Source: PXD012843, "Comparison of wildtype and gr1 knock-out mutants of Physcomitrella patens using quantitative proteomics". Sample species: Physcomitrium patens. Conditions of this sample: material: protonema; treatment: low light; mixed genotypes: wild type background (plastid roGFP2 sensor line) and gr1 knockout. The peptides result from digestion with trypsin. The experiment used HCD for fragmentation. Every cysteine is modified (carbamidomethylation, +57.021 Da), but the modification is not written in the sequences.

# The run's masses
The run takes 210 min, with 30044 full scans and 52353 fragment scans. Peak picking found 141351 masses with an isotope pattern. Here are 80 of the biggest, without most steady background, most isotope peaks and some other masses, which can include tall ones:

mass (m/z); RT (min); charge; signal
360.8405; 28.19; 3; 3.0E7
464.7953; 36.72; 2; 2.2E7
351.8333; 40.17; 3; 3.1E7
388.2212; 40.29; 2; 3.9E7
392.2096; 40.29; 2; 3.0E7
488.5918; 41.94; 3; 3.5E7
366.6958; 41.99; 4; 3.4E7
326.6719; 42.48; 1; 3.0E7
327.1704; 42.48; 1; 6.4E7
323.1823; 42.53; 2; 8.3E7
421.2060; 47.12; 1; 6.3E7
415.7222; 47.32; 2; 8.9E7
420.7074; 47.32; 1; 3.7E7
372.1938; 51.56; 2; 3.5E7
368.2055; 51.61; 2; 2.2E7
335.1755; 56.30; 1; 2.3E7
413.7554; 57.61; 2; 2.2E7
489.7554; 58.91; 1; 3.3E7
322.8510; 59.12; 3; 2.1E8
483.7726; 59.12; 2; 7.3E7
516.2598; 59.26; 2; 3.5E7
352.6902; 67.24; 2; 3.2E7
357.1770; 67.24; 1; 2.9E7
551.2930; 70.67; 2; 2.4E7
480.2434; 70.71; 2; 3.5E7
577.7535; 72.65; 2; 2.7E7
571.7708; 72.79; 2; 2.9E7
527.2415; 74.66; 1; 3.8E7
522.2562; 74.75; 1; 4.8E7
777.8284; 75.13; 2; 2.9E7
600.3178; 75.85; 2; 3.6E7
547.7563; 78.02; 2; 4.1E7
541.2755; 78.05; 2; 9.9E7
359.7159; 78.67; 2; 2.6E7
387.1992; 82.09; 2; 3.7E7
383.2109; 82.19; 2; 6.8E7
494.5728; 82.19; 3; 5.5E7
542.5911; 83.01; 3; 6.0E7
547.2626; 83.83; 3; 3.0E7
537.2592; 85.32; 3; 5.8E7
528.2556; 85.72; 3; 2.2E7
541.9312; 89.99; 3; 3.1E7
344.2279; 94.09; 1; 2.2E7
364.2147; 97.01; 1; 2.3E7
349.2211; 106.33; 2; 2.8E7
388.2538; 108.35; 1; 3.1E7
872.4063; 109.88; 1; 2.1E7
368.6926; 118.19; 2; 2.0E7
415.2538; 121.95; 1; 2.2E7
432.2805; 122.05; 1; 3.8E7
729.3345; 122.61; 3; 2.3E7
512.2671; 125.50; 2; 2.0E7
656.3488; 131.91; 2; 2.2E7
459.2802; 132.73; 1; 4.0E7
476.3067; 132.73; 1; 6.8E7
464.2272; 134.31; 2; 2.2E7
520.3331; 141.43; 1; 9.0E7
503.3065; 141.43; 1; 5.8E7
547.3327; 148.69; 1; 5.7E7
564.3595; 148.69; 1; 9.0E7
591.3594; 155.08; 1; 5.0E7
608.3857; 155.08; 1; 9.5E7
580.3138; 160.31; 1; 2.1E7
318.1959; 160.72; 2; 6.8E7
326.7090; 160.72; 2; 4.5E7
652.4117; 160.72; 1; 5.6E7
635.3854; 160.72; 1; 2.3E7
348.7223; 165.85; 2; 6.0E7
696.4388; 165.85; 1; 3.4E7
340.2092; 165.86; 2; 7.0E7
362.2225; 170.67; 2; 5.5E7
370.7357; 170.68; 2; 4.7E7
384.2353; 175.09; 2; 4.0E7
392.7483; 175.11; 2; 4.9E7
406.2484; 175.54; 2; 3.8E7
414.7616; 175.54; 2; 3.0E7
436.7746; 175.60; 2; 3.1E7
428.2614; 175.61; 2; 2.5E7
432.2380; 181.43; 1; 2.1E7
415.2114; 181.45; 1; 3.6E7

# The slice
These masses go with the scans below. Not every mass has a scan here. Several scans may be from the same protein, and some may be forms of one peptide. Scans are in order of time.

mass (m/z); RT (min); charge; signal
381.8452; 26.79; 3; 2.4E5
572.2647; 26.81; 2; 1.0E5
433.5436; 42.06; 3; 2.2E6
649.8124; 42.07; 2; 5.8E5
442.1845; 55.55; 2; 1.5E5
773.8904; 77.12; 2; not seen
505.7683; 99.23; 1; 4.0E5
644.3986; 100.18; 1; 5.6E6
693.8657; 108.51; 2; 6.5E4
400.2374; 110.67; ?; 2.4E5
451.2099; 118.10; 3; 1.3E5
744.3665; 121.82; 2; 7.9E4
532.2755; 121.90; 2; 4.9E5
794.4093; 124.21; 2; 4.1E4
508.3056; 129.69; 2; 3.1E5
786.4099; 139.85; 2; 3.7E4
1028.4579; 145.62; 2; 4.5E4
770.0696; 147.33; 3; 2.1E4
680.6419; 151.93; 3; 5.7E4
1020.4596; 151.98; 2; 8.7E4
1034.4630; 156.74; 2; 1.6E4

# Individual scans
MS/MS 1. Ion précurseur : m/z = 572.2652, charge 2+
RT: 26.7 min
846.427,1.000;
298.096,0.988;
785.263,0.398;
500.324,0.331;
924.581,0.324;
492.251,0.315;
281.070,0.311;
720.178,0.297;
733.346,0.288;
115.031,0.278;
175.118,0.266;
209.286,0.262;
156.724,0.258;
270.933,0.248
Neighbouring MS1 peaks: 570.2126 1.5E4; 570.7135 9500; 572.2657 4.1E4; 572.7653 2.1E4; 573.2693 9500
Fragment assignments:
175.118,y1
733.346,y6
846.427,y7
492.251,y8^2
298.096,b2
Top candidate: CHIQTEAER [99%]
Protein: (S)-2-hydroxy-acid oxidase (LOC112296042, A9SRU3)

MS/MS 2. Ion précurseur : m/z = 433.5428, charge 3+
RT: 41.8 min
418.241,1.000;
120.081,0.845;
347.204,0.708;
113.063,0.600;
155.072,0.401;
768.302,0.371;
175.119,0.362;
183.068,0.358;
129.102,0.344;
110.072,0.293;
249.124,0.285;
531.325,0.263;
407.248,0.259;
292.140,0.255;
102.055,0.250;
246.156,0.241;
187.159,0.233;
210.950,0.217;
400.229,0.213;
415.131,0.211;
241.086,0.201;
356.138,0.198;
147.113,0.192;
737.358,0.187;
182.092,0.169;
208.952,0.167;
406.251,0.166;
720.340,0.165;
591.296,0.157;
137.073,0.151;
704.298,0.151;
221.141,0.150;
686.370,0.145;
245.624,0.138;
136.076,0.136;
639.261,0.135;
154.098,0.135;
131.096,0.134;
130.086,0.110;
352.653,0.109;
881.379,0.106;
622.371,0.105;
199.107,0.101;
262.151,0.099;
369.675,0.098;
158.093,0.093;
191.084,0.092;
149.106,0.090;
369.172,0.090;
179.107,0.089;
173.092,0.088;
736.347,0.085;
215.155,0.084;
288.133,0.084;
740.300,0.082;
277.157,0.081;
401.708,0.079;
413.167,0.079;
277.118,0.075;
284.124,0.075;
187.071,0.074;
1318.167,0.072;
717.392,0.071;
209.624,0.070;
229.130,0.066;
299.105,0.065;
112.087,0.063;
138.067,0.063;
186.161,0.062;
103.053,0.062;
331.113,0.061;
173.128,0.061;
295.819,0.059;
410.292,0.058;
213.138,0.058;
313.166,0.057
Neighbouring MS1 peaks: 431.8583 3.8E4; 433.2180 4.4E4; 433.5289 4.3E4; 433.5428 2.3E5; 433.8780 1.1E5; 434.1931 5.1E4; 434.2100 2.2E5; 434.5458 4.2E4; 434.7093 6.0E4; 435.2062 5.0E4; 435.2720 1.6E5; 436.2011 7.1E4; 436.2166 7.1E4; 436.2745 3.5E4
Fragment assignments:
175.119,y1
246.156,y2
347.204,y3
418.241,y4
209.624,y4^2
531.325,y5
717.392,y7
356.138,b3
639.261,b6
768.302,b7
881.379,b8
158.093,y1-NH3
229.130,y2-NH3
400.229,y4-H2O
292.140,b3-CH4SO
704.298,b7-CH4SO
191.084,a2
740.300,a7
284.124,int PEG
413.167,int PEGE
102.055,immonium E
110.072,immonium H
112.087,immonium R-NH3
Top candidate: M[Oxidation]AHPEGELATAR [98%]
Protein: (S)-2-hydroxy-acid oxidase (LOC112296042, A9SRU3)

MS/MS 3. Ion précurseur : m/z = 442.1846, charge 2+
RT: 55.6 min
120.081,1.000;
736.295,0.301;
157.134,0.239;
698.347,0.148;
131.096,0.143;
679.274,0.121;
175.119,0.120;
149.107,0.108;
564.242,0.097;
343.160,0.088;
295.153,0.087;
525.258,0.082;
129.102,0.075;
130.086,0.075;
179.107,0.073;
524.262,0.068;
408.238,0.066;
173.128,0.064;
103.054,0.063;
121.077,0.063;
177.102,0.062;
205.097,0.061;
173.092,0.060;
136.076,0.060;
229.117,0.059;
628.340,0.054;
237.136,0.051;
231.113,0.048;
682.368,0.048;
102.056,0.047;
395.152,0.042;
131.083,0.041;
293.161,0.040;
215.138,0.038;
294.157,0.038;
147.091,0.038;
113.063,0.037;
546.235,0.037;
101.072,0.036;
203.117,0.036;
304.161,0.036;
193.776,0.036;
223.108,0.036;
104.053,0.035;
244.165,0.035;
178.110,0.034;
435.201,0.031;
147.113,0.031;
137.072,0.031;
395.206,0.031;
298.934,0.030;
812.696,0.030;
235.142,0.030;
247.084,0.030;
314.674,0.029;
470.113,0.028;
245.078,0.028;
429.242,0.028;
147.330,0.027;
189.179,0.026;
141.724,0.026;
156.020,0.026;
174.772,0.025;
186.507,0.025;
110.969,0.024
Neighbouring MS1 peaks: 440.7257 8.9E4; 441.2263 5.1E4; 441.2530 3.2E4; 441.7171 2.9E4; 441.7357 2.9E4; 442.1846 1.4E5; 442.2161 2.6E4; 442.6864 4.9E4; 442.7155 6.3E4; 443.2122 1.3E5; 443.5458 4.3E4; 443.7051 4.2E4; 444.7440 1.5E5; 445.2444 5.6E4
Fragment assignments:
175.119,y1
304.161,y2
435.201,y3
564.242,y4
679.274,y5
736.295,y6
205.097,b2
546.235,y4-H2O
177.102,a2
102.056,immonium E
104.053,immonium M
120.081,immonium F
Top candidate: FGDEMER [99%]
Protein: RRM domain-containing protein (LOC112289785, A0A2K1JQB4)

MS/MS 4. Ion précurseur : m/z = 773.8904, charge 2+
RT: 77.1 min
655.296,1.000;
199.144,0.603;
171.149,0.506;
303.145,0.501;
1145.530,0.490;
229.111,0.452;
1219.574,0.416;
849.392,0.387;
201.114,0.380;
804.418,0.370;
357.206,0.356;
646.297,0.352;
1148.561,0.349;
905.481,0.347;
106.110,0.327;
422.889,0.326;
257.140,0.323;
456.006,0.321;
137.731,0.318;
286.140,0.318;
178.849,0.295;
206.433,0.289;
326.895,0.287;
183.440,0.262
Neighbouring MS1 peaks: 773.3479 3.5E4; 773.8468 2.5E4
Fragment assignments:
804.418,y7
905.481,y8
1148.561,y10
1219.574,y11
199.144,b2
171.149,a2
Top candidate: VVEAENTLQETSAR [90%]
Protein: At4g15545-like C-terminal domain-containing protein (LOC112282370, A9STE3)

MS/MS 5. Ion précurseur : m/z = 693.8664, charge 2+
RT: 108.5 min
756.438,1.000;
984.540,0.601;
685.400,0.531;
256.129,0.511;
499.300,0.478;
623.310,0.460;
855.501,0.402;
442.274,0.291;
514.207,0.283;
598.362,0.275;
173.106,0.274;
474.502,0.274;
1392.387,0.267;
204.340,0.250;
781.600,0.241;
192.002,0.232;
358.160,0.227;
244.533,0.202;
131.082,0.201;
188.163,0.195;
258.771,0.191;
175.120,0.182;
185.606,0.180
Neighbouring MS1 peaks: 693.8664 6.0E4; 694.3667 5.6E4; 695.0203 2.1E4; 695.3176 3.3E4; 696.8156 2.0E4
Fragment assignments:
175.120,y1
442.274,y4
499.300,y5
598.362,y6
685.400,y7
756.438,y8
855.501,y9
984.540,y10
256.129,b3-H2O
514.207,b5-H2O
358.160,int VEE
Top candidate: SSVEEVASVGPGIR [99%]
Protein: (S)-2-hydroxy-acid oxidase (LOC112296042, A9SRU3)

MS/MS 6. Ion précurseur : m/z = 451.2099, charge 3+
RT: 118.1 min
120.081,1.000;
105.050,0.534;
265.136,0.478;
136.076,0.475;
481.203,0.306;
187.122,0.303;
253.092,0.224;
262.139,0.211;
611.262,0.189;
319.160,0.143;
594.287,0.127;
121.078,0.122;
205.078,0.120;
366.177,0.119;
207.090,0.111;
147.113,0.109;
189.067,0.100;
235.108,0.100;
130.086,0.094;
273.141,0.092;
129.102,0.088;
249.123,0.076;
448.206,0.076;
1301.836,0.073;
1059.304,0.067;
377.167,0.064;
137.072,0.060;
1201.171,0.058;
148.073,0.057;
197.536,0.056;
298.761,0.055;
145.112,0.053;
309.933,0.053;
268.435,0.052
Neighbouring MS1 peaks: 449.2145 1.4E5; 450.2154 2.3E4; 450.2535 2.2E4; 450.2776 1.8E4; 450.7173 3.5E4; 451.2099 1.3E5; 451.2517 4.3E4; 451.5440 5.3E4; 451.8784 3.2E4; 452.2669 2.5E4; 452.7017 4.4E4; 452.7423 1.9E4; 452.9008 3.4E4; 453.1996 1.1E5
Fragment assignments:
147.113,y1
262.139,y2
377.167,y3
448.206,y4
611.262,y5
253.092,b2
366.177,b3
481.203,b4
594.287,b5
129.102,y1-H2O
130.086,y1-NH3
235.108,int YA
120.081,immonium F
136.076,immonium Y
Top candidate: DHIDIFYADDK [99%]
Protein: Lipoxygenase-3 (A4ZFY8)

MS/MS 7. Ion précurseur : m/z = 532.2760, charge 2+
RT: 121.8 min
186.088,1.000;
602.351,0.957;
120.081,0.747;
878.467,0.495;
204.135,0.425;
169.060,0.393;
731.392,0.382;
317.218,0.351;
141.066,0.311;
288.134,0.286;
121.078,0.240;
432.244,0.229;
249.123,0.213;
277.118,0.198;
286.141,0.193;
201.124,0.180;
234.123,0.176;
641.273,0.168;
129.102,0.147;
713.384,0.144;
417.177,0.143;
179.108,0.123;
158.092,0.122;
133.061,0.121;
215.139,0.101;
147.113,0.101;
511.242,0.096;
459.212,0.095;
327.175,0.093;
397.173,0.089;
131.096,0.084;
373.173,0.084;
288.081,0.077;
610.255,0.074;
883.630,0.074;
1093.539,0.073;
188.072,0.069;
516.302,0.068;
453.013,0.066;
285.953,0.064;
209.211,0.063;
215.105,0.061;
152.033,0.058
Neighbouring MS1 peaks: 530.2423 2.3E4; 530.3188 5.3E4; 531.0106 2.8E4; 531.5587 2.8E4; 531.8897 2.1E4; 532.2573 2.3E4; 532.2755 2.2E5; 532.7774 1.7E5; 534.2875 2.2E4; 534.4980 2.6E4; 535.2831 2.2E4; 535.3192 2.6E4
Fragment assignments:
147.113,y1
204.135,y2
317.218,y3
432.244,y4
602.351,y6
731.392,y7
878.467,y8
186.088,b2
129.102,y1-H2O
713.384,y7-H2O
169.060,b2-NH3
158.092,a2
249.123,int FE-CO
277.118,int FE
286.141,int GLD
120.081,immonium F
Top candidate: ANFEGLDLGK [99%]
Protein: (S)-2-hydroxy-acid oxidase (LOC112296042, A9SRU3)

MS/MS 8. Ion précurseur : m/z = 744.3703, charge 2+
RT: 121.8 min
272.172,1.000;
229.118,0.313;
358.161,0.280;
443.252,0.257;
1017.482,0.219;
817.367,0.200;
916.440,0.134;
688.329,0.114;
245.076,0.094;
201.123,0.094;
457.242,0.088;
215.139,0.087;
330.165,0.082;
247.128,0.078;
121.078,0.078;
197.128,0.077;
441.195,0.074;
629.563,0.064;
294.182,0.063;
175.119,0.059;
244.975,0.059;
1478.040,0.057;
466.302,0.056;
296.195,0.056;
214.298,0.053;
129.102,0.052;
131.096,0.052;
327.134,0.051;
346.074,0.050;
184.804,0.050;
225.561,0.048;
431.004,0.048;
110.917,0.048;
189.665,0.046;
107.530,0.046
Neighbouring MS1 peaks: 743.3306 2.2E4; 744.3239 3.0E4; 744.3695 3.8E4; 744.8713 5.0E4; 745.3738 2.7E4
Fragment assignments:
175.119,y1
272.172,y2
688.329,y6
817.367,y7
916.440,y8
1017.482,y9
229.118,b2
358.161,b3
201.123,a2
330.165,a3
197.128,int IT-H2O
215.139,int IT
245.076,int DE
443.252,int EITV
Top candidate: LDEITVEVDSDPR [90%]
Protein: aspartate carbamoyltransferase (LOC112287051, A0A2K1L7A8)

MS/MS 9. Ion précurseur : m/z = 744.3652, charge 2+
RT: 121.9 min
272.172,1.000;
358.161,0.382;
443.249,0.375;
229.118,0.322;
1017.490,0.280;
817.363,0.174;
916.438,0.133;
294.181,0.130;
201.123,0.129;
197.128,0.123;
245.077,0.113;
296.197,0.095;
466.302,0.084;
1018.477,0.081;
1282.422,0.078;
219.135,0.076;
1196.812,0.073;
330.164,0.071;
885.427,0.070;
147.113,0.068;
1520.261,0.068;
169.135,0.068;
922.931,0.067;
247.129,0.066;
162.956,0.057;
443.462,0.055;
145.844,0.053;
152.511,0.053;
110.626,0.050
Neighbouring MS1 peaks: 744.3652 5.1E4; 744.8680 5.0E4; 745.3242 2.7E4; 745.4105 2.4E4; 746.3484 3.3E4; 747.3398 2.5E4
Same precursor as scan 8 and at about the same time. The peaks in common include that scan's b2, b3, y2, y7, y8 and y9.
Fragment assignments:
272.172,y2
817.363,y7
916.438,y8
1017.490,y9
229.118,b2
358.161,b3
201.123,a2
330.164,a3
245.077,int DE
443.249,int EITV
Top candidate: LDEITVEVDSDPR [99%]
Protein: aspartate carbamoyltransferase (LOC112287051, A0A2K1L7A8)

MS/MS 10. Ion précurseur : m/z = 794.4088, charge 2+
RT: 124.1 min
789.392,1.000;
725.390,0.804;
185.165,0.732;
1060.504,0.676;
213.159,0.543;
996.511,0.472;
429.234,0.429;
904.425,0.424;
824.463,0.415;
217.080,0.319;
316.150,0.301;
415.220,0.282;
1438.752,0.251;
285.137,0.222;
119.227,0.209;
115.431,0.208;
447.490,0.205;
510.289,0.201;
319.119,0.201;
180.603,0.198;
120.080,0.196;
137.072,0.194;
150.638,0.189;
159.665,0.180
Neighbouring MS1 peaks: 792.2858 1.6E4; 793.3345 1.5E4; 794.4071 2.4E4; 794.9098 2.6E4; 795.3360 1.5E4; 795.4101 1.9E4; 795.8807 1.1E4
Fragment assignments:
789.392,y6
1060.504,y9
213.159,b2
429.234,b4
725.390,y6-CH4SO
824.463,y7-CH4SO
996.511,y9-CH4SO
510.289,b5-H2O
185.165,a2
217.080,int TD
316.150,int TDV
Top candidate: VLTDVGDVPIQEM[Oxidation]R [90%]
Protein: arginase (LOC112282873, A0A7I4DX40)

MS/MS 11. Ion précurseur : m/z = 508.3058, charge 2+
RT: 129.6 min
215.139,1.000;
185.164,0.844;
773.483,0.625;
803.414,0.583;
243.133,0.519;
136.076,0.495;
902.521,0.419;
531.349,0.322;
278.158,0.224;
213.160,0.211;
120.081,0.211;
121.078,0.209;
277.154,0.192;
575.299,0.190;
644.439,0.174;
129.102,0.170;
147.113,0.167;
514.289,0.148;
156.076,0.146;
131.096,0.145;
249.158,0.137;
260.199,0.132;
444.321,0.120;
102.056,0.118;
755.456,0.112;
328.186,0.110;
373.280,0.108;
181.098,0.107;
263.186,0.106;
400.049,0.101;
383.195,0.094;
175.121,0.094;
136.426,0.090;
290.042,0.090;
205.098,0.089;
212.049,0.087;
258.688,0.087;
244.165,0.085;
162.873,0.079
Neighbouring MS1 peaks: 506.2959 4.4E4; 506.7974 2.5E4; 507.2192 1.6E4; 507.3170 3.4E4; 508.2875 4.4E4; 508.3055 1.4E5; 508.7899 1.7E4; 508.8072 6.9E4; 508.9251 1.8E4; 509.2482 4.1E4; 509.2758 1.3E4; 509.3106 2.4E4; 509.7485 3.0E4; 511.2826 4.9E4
Fragment assignments:
147.113,y1
260.199,y2
373.280,y3
444.321,y4
531.349,y5
644.439,y6
773.483,y7
902.521,y8
243.133,b2
129.102,y1-H2O
755.456,y7-H2O
215.139,a2
102.056,immonium E
Top candidate: IEEISALIK [99%]
Protein: Lipoxygenase-3 (A4ZFY8)

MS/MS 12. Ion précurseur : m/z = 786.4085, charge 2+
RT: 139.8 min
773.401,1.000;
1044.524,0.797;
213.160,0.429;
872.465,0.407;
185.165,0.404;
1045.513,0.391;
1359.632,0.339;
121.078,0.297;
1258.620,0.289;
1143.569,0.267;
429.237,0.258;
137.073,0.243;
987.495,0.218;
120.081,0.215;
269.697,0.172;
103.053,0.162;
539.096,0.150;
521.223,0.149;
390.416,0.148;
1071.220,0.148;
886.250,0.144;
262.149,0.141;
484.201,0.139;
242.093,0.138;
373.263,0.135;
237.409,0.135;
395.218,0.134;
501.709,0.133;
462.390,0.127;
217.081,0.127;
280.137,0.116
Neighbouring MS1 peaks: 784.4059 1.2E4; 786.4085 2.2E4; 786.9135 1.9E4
Relative to scan 10, this peptide measures about 16.00 Da lighter. Shared peaks include scan 10's b2 and b4. Moved by the same mass: that scan's y6 to 773.401, y9 to 1044.524.
Fragment assignments:
773.401,y6
872.465,y7
987.495,y8
1044.524,y9
1143.569,y10
1258.620,y11
1359.632,y12
213.160,b2
429.237,b4
185.165,a2
217.081,int TD
Top candidate: VLTDVGDVPIQEMR [99%]
Protein: arginase (LOC112282873, A0A7I4DX40)

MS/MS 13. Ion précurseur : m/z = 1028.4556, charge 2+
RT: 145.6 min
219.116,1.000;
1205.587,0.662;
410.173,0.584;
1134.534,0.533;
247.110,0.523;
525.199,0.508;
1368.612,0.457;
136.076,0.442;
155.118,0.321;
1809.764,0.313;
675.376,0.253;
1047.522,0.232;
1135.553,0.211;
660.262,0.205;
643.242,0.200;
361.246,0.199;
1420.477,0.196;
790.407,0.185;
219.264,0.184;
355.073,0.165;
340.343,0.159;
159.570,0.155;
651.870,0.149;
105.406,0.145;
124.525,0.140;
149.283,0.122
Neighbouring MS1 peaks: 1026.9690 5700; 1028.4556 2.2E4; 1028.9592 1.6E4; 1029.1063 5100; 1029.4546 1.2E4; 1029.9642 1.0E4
Fragment assignments:
361.246,y3
675.376,y5
790.407,y6
1047.522,y9
1134.534,y10
1205.587,y11
1809.764,y15
247.110,b2
410.173,b3
525.199,b4
219.116,a2
136.076,immonium Y
Top candidate: M[Oxidation]VYDYYASGAEDQWTLK [99%]
Protein: (S)-2-hydroxy-acid oxidase (LOC112296042, A9SRU3)

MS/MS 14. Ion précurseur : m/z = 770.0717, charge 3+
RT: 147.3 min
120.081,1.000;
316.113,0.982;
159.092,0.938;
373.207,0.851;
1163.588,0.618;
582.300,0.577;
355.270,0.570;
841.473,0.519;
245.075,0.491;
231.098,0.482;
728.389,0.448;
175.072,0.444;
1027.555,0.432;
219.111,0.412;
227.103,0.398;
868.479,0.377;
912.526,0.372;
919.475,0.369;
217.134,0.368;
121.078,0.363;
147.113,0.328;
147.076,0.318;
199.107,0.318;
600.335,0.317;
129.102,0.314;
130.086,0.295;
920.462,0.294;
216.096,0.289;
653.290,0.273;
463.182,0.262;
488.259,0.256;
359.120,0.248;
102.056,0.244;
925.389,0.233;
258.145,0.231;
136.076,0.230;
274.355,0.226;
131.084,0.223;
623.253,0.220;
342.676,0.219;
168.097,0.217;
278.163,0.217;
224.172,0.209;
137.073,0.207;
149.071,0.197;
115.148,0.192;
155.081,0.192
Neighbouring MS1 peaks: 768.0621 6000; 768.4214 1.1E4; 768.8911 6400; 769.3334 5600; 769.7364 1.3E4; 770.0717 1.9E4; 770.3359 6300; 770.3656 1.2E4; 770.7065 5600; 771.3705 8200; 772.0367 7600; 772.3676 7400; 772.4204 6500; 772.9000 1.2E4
Fragment assignments:
147.113,y1
373.207,y3
600.335,y5
728.389,y6
841.473,y7
912.526,y8
1027.555,y9
355.270,b3
868.479,b8
129.102,y1-H2O
130.086,y1-NH3
258.145,y2-H2O
224.172,b2-H2O
316.113,int EEG
102.056,immonium E
159.092,immonium W
Top candidate: KLIPEEGTPEWDALQLNPEK with an M+1 precursor [90%]
Protein: Lipoxygenase-3 (A4ZFY8)

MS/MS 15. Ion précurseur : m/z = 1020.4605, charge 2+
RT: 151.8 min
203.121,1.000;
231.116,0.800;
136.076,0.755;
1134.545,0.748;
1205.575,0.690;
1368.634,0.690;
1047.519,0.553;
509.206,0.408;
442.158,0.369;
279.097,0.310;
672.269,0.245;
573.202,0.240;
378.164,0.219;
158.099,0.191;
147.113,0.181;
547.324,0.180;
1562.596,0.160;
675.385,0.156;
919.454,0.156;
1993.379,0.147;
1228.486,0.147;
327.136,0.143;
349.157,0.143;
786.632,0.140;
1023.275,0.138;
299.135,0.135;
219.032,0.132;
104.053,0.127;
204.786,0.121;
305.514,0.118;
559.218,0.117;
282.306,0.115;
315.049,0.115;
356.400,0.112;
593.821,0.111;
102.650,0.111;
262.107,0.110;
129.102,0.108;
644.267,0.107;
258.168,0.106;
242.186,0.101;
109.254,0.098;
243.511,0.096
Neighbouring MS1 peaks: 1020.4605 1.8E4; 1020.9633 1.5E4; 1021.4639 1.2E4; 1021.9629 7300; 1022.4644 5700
Relative to scan 13, this peptide measures about 15.99 Da lighter. The peaks in common include that scan's y5, y9, y10 and y11. Shifted by that mass: that scan's b2 to 231.116, b4 to 509.206.
Fragment assignments:
147.113,y1
547.324,y4
675.385,y5
919.454,y7
1047.519,y9
1134.545,y10
1205.575,y11
1368.634,y12
231.116,b2
509.206,b4
672.269,b5
129.102,y1-H2O
242.186,y2-H2O
203.121,a2
279.097,int YD
327.136,int YY
378.164,int VYD
442.158,int YDY
559.218,int EDQW
104.053,immonium M
136.076,immonium Y
Top candidate: MVYDYYASGAEDQWTLK [99%]
Protein: (S)-2-hydroxy-acid oxidase (LOC112296042, A9SRU3)

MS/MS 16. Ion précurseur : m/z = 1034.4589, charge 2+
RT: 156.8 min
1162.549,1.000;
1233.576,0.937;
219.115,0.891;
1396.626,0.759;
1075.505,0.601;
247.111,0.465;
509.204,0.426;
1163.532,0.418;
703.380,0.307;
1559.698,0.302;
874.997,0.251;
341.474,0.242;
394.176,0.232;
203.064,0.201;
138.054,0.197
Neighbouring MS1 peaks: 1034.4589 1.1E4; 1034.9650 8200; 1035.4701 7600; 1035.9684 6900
Fragment assignments:
703.380,y5
1075.505,y9
1162.549,y10
1233.576,y11
1396.626,y12
1559.698,y13
247.111,b2
394.176,b3
509.204,b4
219.115,a2
Top candidate: M[Oxidation]VFDYYASGAEDQWTLR [99%]
Protein: a variant or close relative of (S)-2-hydroxy-acid oxidase (LOC112296042, A9SRU3)

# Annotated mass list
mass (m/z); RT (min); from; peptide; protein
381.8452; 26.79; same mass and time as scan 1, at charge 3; CHIQTEAER; (S)-2-hydroxy-acid oxidase (A9SRU3)
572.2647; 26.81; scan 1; CHIQTEAER; (S)-2-hydroxy-acid oxidase (A9SRU3)
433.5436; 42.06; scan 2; M[Oxidation]AHPEGELATAR; (S)-2-hydroxy-acid oxidase (A9SRU3)
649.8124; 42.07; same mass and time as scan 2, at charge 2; M[Oxidation]AHPEGELATAR; (S)-2-hydroxy-acid oxidase (A9SRU3)
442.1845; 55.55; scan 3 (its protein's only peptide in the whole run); FGDEMER; RRM domain-containing protein (A0A2K1JQB4) (rests on one peptide)
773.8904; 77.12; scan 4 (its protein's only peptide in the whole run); VVEAENTLQETSAR; At4g15545-like C-terminal domain-containing protein (A9STE3) (rests on one peptide)
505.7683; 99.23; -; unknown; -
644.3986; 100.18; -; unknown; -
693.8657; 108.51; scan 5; SSVEEVASVGPGIR; (S)-2-hydroxy-acid oxidase (A9SRU3)
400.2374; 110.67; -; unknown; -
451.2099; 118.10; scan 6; DHIDIFYADDK; Lipoxygenase-3 (A4ZFY8)
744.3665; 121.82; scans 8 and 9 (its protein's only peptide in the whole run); LDEITVEVDSDPR; aspartate carbamoyltransferase (A0A2K1L7A8) (rests on one peptide)
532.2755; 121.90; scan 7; ANFEGLDLGK; (S)-2-hydroxy-acid oxidase (A9SRU3)
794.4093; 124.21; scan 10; VLTDVGDVPIQEM[Oxidation]R; arginase (A0A7I4DX40)
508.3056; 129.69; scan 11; IEEISALIK; Lipoxygenase-3 (A4ZFY8)
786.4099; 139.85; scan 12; VLTDVGDVPIQEMR; arginase (A0A7I4DX40)
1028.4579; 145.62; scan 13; M[Oxidation]VYDYYASGAEDQWTLK; (S)-2-hydroxy-acid oxidase (A9SRU3)
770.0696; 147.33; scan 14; KLIPEEGTPEWDALQLNPEK with an M+1 precursor; Lipoxygenase-3 (A4ZFY8)
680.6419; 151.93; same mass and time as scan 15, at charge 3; MVYDYYASGAEDQWTLK; (S)-2-hydroxy-acid oxidase (A9SRU3)
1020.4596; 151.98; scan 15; MVYDYYASGAEDQWTLK; (S)-2-hydroxy-acid oxidase (A9SRU3)
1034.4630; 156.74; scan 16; M[Oxidation]VFDYYASGAEDQWTLR; a variant or close relative of (S)-2-hydroxy-acid oxidase (A9SRU3)

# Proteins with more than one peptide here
- Scans 1, 2, 5, 7, 13, 15 and 16: 6 peptides of (S)-2-hydroxy-acid oxidase (LOC112296042, A9SRU3) or of its close relatives.
- Scans 6, 11 and 14: 3 peptides of Lipoxygenase-3 (A4ZFY8). These scans cover residues 712-722, 796-815 and 871-879 of its 920 residues.